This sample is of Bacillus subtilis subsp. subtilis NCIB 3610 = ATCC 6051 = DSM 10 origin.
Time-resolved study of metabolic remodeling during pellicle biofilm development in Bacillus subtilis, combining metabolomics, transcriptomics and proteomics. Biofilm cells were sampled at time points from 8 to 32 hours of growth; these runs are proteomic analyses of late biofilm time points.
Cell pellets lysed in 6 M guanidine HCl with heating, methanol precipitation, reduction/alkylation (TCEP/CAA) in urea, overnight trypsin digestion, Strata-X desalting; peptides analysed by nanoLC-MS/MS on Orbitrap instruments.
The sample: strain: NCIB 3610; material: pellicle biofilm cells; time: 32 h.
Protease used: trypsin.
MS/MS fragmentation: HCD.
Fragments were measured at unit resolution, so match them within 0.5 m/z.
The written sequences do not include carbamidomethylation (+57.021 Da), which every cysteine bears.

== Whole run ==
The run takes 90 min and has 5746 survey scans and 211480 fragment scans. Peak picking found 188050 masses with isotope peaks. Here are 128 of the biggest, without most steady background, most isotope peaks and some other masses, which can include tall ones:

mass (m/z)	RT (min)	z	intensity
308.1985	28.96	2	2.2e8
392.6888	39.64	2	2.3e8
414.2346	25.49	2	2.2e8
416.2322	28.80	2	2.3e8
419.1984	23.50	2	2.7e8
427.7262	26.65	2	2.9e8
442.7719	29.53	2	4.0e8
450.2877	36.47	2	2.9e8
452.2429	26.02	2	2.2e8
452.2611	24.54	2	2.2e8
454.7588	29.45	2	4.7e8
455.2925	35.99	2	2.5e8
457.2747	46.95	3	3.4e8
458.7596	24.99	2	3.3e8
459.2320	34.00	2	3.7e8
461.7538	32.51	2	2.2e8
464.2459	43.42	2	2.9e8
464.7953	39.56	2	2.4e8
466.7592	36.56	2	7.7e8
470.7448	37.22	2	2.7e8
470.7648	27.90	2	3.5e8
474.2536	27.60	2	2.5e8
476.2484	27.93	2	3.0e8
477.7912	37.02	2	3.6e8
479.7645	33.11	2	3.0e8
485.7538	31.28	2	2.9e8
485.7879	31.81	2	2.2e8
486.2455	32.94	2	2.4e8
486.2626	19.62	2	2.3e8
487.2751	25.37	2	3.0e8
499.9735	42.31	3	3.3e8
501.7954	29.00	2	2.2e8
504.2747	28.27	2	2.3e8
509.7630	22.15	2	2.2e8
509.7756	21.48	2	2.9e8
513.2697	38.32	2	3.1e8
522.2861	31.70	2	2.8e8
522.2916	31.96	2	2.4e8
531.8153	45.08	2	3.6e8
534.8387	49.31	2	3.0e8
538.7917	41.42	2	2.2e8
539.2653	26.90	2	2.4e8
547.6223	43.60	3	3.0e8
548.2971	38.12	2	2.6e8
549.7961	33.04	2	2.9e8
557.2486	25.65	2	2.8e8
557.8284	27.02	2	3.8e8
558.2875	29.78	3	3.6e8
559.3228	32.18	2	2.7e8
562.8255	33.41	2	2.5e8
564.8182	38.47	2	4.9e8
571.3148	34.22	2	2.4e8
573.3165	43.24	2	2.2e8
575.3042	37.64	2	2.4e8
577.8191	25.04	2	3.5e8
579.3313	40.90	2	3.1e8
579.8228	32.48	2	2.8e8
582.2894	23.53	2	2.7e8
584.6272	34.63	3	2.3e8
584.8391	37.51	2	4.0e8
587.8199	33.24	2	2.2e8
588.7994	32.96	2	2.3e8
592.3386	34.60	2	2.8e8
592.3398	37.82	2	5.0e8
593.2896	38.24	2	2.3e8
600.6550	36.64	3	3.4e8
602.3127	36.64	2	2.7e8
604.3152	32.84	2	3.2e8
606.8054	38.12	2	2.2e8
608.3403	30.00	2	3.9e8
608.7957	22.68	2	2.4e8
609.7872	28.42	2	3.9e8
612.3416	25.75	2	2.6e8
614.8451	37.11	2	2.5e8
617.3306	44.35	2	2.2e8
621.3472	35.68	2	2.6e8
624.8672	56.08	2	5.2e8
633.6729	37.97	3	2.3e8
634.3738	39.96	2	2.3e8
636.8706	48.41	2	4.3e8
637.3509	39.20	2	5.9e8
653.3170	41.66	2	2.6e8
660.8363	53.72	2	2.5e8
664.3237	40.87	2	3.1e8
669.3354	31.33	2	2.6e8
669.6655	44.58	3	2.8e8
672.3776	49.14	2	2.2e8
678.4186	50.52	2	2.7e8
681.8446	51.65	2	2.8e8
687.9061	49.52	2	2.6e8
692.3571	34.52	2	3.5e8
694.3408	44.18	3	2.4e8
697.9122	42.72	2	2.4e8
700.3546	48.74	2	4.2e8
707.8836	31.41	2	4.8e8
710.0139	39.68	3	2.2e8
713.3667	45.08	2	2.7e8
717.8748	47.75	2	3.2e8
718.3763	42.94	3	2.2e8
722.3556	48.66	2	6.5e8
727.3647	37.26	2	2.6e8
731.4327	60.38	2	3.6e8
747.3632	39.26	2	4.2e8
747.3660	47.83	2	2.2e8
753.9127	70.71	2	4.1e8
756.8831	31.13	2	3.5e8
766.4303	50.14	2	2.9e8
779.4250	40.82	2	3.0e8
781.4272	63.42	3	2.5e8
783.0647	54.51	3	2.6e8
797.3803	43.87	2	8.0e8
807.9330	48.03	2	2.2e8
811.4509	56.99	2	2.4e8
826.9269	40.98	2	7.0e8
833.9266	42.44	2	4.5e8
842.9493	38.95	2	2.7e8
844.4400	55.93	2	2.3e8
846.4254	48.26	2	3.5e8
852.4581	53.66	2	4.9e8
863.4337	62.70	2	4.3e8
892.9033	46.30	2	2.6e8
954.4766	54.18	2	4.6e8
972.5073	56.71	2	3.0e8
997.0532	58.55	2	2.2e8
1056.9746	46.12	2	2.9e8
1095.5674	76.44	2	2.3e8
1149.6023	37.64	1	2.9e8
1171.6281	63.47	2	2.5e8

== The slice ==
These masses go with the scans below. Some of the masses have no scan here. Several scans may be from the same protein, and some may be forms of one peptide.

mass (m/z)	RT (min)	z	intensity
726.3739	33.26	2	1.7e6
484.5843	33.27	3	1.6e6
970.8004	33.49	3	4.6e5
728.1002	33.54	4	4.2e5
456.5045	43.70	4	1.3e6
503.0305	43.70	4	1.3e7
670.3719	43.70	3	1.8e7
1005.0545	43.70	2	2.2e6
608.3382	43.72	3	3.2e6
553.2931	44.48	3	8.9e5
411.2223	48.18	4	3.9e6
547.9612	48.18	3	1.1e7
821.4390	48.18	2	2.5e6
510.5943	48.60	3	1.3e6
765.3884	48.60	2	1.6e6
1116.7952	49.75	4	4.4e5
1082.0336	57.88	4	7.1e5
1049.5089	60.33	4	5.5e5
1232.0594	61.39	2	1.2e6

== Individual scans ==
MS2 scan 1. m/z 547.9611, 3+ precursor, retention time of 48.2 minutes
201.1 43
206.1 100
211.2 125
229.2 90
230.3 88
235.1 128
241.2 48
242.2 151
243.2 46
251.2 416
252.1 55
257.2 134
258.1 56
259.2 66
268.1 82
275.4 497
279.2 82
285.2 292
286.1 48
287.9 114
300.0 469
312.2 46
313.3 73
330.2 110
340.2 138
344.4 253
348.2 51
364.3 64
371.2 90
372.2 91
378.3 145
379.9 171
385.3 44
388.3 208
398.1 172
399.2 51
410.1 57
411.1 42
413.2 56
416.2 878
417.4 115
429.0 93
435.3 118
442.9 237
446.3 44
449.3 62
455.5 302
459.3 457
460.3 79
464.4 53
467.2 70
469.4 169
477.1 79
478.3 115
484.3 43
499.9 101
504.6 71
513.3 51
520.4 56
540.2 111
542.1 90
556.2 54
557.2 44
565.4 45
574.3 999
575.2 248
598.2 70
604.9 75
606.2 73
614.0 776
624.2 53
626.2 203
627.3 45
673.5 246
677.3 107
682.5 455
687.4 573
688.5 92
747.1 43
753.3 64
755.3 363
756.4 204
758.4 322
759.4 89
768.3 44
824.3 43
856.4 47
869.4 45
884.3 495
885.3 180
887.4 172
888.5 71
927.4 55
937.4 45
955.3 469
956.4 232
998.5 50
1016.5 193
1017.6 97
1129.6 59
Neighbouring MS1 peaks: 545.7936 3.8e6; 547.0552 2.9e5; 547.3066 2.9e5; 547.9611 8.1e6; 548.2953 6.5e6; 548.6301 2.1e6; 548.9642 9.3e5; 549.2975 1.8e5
Leading candidate: MFHPIEEALDALKK
Certainty: near certain
Assignments:
251.2  a2
257.2  b4^2 or y2-18
287.9  y5^2
344.4  y6^2
378.3  b6^2
379.9  y7^2
388.3  y3
398.1  b3-18
399.2  b3-18+i
416.2  b3
417.4  b3+i
435.3  y8-18^2
442.9  b7^2
455.5  y12^3
459.3  y4
460.3  y4+i
469.4  b8-18^2
478.3  b8^2
513.3  b4
542.1  precursor-18^3
565.4  y10^2
574.3  y5
575.2  y5+i
598.2  a5
614.0  y11^2
626.2  b5
627.3  b5+i
682.5  y12^2
687.4  y6
688.5  y6+i
755.3  b6
756.4  b6+i
758.4  y7
759.4  y7+i
869.4  y8-18
884.3  b7
885.3  b7+i
887.4  y8
888.5  y8+i
937.4  b8-18
955.3  b8
956.4  b8+i
998.5  y9-18
1016.5  y9
1017.6  y9+i
1129.6  y10

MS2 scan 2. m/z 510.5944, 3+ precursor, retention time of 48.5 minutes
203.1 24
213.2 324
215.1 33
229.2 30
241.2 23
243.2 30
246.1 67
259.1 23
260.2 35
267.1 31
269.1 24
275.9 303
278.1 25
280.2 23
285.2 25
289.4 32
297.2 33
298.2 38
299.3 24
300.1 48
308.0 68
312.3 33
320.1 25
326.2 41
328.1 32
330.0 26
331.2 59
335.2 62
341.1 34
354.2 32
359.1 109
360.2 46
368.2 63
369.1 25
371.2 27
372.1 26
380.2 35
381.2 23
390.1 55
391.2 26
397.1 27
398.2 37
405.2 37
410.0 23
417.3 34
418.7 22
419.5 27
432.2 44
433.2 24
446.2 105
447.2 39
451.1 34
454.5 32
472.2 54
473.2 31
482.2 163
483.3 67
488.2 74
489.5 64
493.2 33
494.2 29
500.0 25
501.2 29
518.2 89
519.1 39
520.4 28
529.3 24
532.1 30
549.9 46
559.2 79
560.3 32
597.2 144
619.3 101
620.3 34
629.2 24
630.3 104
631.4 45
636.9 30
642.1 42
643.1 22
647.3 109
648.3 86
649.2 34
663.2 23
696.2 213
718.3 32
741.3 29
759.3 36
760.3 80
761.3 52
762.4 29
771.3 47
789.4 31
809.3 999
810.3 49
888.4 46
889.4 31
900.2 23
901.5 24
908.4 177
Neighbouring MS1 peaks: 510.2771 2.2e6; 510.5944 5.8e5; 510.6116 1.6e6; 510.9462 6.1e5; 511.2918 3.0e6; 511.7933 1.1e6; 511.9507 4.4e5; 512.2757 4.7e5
Leading candidate: M(ox)FHPIEEALDALK
Certainty: very likely
Assignments:
260.2  y2
331.2  y3
432.2  b3
446.2  y4
447.2  y4+i
559.2  y5
560.3  y5+i
630.3  y6
631.4  y6+i
759.3  y7
771.3  b6
888.4  y8
889.4  y8+i

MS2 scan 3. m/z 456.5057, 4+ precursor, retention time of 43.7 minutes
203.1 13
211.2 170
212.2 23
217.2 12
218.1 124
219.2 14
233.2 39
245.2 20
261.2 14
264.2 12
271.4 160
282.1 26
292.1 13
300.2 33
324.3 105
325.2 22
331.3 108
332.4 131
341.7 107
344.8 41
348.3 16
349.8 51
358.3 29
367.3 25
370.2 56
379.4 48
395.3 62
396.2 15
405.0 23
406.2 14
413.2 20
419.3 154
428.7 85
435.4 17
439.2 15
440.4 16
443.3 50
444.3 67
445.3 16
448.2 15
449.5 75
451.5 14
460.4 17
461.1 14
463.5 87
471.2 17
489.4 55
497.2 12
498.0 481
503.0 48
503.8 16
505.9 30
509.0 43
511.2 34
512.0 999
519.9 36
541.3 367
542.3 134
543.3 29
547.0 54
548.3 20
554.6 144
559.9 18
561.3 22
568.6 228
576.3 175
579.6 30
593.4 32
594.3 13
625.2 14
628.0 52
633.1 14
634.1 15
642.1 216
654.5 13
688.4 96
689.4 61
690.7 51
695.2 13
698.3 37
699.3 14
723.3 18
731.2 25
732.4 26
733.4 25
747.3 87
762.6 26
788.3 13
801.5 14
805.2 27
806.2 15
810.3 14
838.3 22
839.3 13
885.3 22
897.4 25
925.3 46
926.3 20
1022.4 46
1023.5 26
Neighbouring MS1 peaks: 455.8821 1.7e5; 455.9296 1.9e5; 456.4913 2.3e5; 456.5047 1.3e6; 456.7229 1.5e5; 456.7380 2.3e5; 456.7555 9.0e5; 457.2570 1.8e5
Leading candidate: PSDFQRPGHIFPLIAK
Certainty: near certain
Assignments:
218.1  y2
271.4  y5^2
282.1  b3-18
300.2  b3
331.3  y3
341.7  b9^3
443.3  b8^2
444.3  y4
445.3  y4+i
498.0  y9^2
512.0  b9^2
541.3  y5
542.3  y5+i
568.6  b10^2
576.3  y15^3
642.1  b11^2
688.4  y6
731.2  b6
747.3  b13^2
885.3  b8
1022.4  b9
1023.5  b9+i

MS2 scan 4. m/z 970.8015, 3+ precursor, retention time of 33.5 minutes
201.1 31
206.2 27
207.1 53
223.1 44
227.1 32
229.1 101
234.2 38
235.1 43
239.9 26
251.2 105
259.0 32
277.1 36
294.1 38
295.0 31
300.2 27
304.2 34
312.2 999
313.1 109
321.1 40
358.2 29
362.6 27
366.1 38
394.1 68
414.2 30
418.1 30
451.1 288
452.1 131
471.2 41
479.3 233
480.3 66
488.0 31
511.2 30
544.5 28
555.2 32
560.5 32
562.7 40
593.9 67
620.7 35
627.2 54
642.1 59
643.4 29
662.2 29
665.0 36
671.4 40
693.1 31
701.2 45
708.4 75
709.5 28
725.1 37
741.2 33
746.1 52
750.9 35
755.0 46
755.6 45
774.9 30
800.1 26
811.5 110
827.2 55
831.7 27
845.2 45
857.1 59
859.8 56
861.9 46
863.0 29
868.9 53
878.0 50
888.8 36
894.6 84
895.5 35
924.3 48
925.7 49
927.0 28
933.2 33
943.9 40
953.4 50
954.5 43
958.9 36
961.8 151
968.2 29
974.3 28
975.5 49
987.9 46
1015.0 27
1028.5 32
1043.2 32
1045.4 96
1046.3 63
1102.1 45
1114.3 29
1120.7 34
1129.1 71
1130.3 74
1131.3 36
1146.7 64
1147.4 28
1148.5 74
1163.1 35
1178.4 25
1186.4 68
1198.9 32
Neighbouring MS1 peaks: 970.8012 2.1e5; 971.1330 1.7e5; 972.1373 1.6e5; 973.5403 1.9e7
Leading candidate: LDLHPMVEHNTDSHHTAFTVSIDHR as its M+1 isotope
Certainty: near certain
Assignments:
201.1  a2
229.1  b2
312.2  y2
451.1  a4
479.3  b4
480.3  b4+i
627.2  y5
811.5  y21^3 or y14^2
894.6  y23^3
1045.4  y9
1046.3  y9+i
1146.7  y10

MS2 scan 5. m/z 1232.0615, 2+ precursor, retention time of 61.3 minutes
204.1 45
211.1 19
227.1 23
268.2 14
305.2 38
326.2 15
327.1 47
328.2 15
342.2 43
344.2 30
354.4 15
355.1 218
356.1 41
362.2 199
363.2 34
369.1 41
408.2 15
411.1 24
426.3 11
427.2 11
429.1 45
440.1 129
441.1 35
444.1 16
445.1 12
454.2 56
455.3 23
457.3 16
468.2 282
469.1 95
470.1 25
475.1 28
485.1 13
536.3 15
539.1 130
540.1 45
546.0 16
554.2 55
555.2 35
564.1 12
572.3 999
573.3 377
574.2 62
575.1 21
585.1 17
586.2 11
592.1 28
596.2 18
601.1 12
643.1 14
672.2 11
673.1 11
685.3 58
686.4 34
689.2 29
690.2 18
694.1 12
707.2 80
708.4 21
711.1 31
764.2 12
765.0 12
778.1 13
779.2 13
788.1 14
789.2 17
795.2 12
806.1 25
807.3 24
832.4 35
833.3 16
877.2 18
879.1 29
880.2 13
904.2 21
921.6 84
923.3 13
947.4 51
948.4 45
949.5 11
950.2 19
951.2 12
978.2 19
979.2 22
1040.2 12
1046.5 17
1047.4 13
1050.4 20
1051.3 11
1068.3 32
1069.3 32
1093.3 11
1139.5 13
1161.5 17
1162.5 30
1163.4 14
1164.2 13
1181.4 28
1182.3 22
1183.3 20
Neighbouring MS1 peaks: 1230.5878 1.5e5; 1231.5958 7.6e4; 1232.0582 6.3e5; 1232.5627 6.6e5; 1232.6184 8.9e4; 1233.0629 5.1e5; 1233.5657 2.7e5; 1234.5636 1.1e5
Leading candidate: none found

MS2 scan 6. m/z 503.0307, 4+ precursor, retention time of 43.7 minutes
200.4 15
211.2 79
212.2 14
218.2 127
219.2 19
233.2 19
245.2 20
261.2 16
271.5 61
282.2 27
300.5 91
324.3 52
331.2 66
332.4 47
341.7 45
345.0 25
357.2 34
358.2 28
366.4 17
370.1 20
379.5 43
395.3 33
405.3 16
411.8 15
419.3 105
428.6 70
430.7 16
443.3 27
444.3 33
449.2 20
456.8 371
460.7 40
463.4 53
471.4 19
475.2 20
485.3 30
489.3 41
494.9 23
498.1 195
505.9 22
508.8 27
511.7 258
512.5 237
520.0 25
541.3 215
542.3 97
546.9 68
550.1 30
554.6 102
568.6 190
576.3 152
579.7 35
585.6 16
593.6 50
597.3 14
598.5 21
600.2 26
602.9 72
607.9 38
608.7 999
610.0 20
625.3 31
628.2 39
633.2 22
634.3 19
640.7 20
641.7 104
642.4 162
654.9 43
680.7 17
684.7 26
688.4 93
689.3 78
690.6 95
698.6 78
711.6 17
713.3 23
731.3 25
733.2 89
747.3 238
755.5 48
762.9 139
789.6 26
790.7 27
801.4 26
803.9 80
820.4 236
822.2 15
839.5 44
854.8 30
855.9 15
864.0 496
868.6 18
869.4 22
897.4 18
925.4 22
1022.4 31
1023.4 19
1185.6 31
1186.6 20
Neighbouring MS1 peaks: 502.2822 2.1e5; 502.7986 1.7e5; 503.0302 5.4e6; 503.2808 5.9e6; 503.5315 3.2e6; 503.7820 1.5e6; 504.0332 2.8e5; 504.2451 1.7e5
Relative to scan 3, this peptide measures about 186.10 Da heavier. The two peak together, so the shorter may have broken off the longer in the ion source. Recurring here: scan 3's y2, y3, y4, y5, y6, y9^2 and y15^3.
Leading candidate: SVPSDFQRPGHIFPLIAK
Certainty: near certain
Assignments:
218.2  y2
331.2  y3
444.3  y4
498.1  y9^2
541.3  y5
542.3  y5+i
576.3  y15^3
608.7  y16^3
633.2  b6
641.7  y17^3
688.4  y6
762.9  y13^2
801.4  y7
820.4  y14^2

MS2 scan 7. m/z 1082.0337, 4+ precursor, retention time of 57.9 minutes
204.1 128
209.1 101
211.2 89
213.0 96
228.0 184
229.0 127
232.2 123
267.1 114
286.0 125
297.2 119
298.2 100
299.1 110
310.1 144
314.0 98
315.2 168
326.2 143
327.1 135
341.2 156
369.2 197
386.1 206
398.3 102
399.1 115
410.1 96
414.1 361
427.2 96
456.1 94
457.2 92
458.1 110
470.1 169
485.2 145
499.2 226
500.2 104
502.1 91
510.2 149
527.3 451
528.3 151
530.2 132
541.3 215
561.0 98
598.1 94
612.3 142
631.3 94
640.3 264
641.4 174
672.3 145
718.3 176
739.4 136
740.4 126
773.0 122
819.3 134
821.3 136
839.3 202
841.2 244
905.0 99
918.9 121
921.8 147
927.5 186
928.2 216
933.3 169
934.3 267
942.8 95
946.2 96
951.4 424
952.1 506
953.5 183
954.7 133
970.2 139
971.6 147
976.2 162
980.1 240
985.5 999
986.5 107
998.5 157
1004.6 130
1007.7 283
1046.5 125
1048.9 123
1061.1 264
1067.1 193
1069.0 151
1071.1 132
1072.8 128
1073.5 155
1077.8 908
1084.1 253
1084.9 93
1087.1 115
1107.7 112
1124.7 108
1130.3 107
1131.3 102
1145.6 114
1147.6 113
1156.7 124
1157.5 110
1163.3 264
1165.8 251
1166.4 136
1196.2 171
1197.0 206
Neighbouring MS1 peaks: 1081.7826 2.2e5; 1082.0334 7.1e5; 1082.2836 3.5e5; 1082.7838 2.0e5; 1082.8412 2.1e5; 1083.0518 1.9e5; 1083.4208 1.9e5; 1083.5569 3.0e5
Leading candidate: KGEVIIVVDDEDRENEGDFVALAEHATPEVINFMATHGR as its M+2 isotope
Certainty: very likely
Next best: KGEVIIVVDDEDREN(deam)EGDFVALAEHATPEVINFMATHGR as its M+1 isotope (long shot)
Assignments (best match):
232.2  y2
315.2  b3
369.2  y3
414.1  b4
510.2  b5-17
527.3  b5
528.3  b5+i
541.3  y5
640.3  b6
672.3  y6
739.4  b7
819.3  y7
933.3  y8
951.4  b26^3
953.5  b9
954.7  b9+i
1046.5  y9
1145.6  y10
1165.8  b21^2

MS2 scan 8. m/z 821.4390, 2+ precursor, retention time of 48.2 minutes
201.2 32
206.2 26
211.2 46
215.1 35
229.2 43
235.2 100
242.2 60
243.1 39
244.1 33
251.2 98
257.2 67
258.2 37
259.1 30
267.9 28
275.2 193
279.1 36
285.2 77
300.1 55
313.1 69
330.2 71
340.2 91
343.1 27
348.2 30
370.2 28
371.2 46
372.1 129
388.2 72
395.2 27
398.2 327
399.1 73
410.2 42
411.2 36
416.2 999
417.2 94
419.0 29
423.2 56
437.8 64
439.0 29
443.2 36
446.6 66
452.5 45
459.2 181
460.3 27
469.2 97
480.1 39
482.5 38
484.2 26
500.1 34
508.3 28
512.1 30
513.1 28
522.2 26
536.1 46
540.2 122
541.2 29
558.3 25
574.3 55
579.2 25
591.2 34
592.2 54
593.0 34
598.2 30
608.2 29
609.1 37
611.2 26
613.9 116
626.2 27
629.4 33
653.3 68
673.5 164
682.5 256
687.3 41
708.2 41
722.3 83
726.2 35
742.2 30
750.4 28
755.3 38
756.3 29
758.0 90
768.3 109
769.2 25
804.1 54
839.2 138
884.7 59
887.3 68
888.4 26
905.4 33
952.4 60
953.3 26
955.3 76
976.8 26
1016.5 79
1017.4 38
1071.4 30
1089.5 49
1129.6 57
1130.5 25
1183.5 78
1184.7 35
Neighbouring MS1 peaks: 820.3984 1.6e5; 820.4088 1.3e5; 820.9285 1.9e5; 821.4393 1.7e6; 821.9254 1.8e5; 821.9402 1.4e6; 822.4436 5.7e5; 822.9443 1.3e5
The same neutral mass as scan 1, at another charge and at about the same time. The peaks in common include that scan's y4, y5, y6, y8, y9, y10, y11^2 and y12^2.
Leading candidate: MFHPIEEALDALKK
Certainty: near certain
Assignments:
251.2  a2
257.2  y2-18
275.2  y2
279.1  b2
370.2  y3-18
398.2  b3-18
399.1  b3-18+i
416.2  b3
417.2  b3+i
459.2  y4
460.3  y4+i
469.2  b8-18^2
574.3  y5
608.2  b5-18
613.9  y11^2
626.2  b5
673.5  y12-18^2
682.5  y12^2
687.3  y6
755.3  b6
887.3  y8
888.4  y8+i
955.3  b8
1016.5  y9
1017.4  y9+i
1129.6  y10
1130.5  y10+i
1183.5  b10
1184.7  b10+i

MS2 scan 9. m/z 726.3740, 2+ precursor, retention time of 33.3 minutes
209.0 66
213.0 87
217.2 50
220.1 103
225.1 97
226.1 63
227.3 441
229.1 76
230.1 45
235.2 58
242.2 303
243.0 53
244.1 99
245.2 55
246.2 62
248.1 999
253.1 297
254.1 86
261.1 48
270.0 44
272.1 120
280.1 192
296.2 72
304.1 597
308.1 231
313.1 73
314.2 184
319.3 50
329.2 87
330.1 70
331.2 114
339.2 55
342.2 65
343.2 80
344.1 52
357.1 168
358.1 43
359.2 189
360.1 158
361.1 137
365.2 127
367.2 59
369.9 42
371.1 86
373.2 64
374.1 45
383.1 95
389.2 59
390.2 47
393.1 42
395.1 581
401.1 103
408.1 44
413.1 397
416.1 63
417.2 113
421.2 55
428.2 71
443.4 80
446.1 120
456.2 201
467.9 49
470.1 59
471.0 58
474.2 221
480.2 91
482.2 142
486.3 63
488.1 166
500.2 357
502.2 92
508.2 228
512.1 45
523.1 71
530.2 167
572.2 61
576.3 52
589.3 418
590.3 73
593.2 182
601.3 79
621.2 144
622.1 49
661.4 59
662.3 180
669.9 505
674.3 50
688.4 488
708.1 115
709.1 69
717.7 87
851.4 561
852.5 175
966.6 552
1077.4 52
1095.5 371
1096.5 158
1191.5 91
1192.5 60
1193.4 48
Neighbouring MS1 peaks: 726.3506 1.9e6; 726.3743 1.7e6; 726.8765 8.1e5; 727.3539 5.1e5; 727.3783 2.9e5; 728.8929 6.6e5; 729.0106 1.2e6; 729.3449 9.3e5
Leading candidate: LKDEDYVTELAR
Certainty: near certain
Assignments:
225.1  b2-17
229.1  y2-17
242.2  b2
246.2  y2
329.2  a3
339.2  b3-18
342.2  y3-17
357.1  b3
358.1  b3+i
359.2  y3
470.1  y4-18
486.3  b4
488.1  y4
572.2  y5-17
589.3  y5
590.3  y5+i
601.3  b5
669.9  y11^2
688.4  y6
851.4  y7
852.5  y7+i
966.6  y8
1077.4  y9-18
1095.5  y9
1096.5  y9+i

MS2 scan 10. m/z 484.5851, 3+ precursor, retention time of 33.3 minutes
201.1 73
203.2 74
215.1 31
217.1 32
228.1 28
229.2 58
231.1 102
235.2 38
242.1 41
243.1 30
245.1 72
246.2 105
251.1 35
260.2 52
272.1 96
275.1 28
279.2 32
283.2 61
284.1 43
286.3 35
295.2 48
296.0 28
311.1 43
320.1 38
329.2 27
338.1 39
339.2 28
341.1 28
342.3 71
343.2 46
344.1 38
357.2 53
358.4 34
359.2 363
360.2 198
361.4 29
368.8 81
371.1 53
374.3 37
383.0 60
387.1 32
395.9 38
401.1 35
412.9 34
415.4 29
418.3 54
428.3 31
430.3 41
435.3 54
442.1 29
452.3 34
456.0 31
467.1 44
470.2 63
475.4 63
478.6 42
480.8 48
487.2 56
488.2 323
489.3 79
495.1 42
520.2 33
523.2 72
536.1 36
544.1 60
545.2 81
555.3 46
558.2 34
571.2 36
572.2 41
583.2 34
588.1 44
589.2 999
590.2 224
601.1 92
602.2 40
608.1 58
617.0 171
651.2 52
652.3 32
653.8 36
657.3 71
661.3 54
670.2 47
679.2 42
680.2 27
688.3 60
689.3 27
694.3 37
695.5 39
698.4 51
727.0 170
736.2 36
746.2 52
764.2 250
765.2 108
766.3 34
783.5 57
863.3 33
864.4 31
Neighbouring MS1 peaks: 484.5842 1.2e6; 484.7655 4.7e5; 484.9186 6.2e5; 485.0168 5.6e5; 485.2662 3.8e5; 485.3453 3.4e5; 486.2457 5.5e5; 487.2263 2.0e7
The same neutral mass as scan 9, in a different charge state and at about the same time. Recurring here: that scan's b2, b3, b5, y2, y3, y4, y5 and y6.
Leading candidate: LKDEDYVTELAR
Certainty: near certain
Assignments:
242.1  b2
246.2  y2
357.2  b3
359.2  y3
488.2  y4
489.3  y4+i
589.2  y5
590.2  y5+i
601.1  b5
602.2  b5+i
688.3  y6
689.3  y6+i
764.2  b6
765.2  b6+i
863.3  b7

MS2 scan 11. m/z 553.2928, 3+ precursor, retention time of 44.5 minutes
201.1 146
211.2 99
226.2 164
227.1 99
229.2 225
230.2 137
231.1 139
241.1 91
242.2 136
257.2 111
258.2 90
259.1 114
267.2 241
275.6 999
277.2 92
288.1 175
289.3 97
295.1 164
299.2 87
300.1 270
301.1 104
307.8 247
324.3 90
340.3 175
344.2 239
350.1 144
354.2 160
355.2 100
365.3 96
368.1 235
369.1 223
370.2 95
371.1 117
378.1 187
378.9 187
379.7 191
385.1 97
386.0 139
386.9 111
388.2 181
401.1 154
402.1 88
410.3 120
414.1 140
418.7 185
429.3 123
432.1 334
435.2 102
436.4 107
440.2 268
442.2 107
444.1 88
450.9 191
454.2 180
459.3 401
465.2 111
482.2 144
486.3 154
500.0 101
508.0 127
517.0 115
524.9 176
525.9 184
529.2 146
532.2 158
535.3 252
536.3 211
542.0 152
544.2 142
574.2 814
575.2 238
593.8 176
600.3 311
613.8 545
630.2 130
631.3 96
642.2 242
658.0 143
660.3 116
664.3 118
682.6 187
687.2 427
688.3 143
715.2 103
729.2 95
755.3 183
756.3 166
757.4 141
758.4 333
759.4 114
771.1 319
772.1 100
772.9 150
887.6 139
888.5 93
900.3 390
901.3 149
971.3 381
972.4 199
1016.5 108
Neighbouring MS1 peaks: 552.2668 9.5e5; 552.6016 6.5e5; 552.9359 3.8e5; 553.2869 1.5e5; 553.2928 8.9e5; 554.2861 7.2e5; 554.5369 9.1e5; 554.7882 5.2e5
Relative to scan 8, this peptide measures about 15.99 Da heavier. Recurring here: that scan's y4, y5, y6, y9 and y11^2. Moved by the same mass: that scan's b2 to 295.1, b3 to 432.1, b5 to 642.2, b6 to 771.1, b8 to 971.3.
Leading candidate: M(ox)FHPIEEALDALKK
Certainty: near certain
Assignments:
295.1  b2
379.7  y7^2
388.2  y3
414.1  b3-18
432.1  b3
444.1  y8^2
450.9  b7^2
459.3  y4
486.3  b8^2
529.2  b4
574.2  y5
575.2  y5+i
600.3  b10^2
613.8  y11^2
642.2  b5
687.2  y6
688.3  y6+i
758.4  y7
759.4  y7+i
771.1  b6
772.1  b6+i
900.3  b7
901.3  b7+i
971.3  b8
972.4  b8+i
1016.5  y9

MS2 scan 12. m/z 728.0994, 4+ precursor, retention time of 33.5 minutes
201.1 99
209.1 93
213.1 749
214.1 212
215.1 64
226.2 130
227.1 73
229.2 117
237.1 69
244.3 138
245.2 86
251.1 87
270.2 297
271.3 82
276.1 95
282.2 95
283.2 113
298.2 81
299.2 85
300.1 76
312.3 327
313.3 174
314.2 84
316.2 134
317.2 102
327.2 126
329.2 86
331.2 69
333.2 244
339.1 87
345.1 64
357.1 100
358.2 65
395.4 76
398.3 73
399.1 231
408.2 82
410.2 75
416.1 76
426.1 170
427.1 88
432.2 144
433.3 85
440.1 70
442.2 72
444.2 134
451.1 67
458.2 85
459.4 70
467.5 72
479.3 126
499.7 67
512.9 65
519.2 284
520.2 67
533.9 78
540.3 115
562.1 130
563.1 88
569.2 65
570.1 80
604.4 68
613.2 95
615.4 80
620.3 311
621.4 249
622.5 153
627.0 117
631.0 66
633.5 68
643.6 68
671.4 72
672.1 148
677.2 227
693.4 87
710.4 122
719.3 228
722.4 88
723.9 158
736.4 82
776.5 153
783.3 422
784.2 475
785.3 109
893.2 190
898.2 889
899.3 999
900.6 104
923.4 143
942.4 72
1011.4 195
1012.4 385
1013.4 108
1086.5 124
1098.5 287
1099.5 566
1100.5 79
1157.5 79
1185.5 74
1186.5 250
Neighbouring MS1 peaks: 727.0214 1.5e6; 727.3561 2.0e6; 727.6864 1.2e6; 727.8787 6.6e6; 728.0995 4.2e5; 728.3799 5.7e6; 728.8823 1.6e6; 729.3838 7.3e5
Leading candidate: LDLHPMVEHNTDSHHTAFTVSIDHR
Certainty: very likely
Assignments:
201.1  a2
229.2  b2
312.3  y2
410.2  y3-17
479.3  b4
540.3  y4
723.9  precursor-18^4
1185.5  b21^2
1186.5  b10

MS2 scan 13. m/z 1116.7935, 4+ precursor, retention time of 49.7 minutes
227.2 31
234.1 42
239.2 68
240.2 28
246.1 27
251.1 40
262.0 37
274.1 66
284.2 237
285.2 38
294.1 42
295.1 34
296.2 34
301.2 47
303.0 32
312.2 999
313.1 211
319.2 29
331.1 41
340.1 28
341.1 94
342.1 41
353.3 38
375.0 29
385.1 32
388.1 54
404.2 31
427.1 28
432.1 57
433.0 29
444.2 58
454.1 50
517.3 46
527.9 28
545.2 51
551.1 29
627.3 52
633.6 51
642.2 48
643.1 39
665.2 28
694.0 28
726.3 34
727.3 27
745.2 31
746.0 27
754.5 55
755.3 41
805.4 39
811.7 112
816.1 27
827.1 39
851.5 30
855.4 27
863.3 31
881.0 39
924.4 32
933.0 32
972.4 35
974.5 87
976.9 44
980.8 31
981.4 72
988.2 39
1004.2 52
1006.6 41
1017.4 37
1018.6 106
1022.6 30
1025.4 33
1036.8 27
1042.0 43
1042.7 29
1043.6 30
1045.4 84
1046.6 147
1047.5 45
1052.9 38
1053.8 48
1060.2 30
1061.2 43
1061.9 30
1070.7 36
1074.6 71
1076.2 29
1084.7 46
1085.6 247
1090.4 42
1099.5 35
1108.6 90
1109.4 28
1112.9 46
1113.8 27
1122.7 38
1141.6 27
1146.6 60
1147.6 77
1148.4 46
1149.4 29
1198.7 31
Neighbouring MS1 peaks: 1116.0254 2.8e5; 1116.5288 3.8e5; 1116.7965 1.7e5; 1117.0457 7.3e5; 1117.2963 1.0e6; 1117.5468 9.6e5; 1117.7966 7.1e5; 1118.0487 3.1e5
Leading candidate: GLICTPLSEEIADRLDLHPMVEHNTDSHHTAFTVSIDHR
Certainty: near certain
Assignments:
284.2  b3
312.2  y2
427.1  y3
444.2  b4
545.2  b5
627.3  y5
726.3  y6
974.5  y8
1045.4  y9
1146.6  y10

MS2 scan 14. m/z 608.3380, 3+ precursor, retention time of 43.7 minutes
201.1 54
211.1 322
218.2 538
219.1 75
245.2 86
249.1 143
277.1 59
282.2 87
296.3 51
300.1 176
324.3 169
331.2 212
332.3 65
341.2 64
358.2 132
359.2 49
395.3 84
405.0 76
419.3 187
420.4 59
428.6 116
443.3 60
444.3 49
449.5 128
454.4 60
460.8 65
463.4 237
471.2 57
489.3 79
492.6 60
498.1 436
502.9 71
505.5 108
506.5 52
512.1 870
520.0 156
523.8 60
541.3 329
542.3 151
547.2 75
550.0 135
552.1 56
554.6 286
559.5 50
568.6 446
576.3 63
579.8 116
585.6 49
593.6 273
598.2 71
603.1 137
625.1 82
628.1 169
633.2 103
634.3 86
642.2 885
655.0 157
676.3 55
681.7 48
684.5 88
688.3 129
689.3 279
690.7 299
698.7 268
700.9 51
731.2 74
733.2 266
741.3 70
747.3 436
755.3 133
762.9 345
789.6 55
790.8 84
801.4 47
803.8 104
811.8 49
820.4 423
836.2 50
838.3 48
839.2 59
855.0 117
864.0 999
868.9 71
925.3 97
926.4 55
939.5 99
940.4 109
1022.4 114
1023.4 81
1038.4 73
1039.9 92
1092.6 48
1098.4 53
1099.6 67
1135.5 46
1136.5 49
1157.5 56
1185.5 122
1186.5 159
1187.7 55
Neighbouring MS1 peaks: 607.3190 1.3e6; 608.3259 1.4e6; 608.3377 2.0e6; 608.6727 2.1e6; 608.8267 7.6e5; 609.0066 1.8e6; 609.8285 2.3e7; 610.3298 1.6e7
The same neutral mass as scan 3, in a different charge state and at about the same time. Recurring here: scan 3's b10^2, b11^2, b13^2, y2, y3, y5, y6 and y9^2.
Leading candidate: PSDFQRPGHIFPLIAK
Certainty: near certain
Assignments:
201.1  y2-17
218.2  y2
282.2  b3-18
300.1  b3
331.2  y3
443.3  b8^2
498.1  y9^2
512.1  b9^2
541.3  y5
542.3  y5+i
568.6  b10^2
625.1  y11^2
642.2  b11^2
688.3  y6
689.3  y12^2
690.7  b12^2
731.2  b6
747.3  b13^2
762.9  y13^2
801.4  y7
803.8  b14^2
820.4  y14^2
1022.4  b9
1023.4  b9+i
1092.6  y10
1135.5  b10

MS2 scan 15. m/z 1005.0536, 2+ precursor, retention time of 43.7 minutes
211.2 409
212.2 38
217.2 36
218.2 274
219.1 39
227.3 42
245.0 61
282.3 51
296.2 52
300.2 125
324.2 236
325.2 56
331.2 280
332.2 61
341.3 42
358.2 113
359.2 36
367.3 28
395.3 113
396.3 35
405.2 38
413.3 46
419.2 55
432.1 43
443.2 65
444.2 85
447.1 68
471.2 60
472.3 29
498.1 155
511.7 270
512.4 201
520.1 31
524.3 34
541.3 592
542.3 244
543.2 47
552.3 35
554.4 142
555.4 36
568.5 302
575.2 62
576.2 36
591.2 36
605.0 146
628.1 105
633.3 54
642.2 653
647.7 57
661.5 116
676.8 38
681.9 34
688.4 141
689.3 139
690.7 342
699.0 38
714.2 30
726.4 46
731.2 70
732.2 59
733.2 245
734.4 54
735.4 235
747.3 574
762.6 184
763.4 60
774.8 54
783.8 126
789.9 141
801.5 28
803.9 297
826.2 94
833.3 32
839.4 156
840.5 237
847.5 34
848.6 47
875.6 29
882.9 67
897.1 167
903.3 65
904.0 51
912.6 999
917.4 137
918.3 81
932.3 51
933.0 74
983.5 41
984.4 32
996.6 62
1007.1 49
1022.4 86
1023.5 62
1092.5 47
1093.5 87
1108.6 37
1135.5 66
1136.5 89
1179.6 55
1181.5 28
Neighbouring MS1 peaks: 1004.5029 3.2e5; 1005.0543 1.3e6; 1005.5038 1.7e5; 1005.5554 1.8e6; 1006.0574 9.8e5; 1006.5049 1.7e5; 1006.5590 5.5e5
The same neutral mass as scan 6, in a different charge state and at about the same time. The peaks in common include scan 6's b6, y2, y3, y4, y5, y6, y7 and y13^2.
Leading candidate: SVPSDFQRPGHIFPLIAK
Certainty: near certain
Assignments:
218.2  y2
331.2  y3
444.2  y4
524.3  y5-17
541.3  y5
542.3  y5+i
633.3  b6
661.5  b12^2
688.4  y6
733.2  a7
762.6  y13^2
801.5  y7
917.4  b8
918.3  b8+i

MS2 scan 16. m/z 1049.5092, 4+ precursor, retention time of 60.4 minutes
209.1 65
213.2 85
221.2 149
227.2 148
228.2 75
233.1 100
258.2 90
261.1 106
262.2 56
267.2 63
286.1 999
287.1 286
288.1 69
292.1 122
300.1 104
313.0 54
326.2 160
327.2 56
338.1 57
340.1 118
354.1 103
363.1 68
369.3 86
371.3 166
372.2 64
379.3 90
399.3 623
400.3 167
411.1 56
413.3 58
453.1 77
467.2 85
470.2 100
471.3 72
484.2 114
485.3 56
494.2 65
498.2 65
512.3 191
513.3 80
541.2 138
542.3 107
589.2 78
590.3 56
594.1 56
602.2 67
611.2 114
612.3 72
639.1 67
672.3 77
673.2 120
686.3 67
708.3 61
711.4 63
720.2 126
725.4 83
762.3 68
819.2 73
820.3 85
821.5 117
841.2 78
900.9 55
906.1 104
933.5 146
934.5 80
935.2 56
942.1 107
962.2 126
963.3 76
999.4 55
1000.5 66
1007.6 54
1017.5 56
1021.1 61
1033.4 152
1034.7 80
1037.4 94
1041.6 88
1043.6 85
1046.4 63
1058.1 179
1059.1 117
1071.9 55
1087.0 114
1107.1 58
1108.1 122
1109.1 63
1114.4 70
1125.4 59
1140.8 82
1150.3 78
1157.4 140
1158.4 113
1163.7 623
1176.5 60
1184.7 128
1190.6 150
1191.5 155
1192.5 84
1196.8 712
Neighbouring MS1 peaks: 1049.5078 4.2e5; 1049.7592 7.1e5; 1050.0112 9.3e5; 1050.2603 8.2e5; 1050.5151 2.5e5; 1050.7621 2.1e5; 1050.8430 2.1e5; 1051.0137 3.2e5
Leading candidate: GEVIIVVDDEDRENEGDFVALAEHATPEVINFMATHGR
Certainty: very likely
Assignments:
258.2  a3
286.1  b3
369.3  y3
371.3  a4
399.3  b4
400.3  b4+i
467.2  y8^2
470.2  y4
512.3  b5
513.3  b5+i
541.2  y5
672.3  y6
686.3  y12^2
933.5  y8
934.5  y8+i
1041.6  a10
1184.7  b22-18^2 or b11

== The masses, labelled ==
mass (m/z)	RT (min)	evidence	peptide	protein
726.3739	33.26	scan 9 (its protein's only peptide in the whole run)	LKDEDYVTELAR	divIC (rests on one peptide)
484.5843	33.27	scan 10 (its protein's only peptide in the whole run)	LKDEDYVTELAR	divIC (rests on one peptide)
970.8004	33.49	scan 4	LDLHPMVEHNTDSHHTAFTVSIDHR as its M+1 isotope	ribBA
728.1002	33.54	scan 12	LDLHPMVEHNTDSHHTAFTVSIDHR	ribBA
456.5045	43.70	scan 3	PSDFQRPGHIFPLIAK	ribBA
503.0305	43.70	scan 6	SVPSDFQRPGHIFPLIAK	ribBA
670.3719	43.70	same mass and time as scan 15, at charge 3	SVPSDFQRPGHIFPLIAK	ribBA
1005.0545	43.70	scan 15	SVPSDFQRPGHIFPLIAK	ribBA
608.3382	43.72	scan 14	PSDFQRPGHIFPLIAK	ribBA
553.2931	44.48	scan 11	M(ox)FHPIEEALDALKK	ribBA
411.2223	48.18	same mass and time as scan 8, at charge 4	MFHPIEEALDALKK	ribBA
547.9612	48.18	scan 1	MFHPIEEALDALKK	ribBA
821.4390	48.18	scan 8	MFHPIEEALDALKK	ribBA
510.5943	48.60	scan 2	M(ox)FHPIEEALDALK	ribBA
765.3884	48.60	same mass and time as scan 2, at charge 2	M(ox)FHPIEEALDALK	ribBA
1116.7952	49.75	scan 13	GLICTPLSEEIADRLDLHPMVEHNTDSHHTAFTVSIDHR	ribBA
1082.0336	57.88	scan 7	KGEVIIVVDDEDRENEGDFVALAEHATPEVINFMATHGR as its M+2 isotope	ribBA
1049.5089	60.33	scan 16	GEVIIVVDDEDRENEGDFVALAEHATPEVINFMATHGR	ribBA
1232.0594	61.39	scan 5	unassigned	-

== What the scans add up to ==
- Scans 1, 2, 3, 4, 6, 7, 8, 11, 12, 13, 14, 15 and 16: 8 peptides of Riboflavin biosynthesis protein RibBA (ribBA, P17620). These scans cover residues 1-91 and 114-131 of its 398 residues.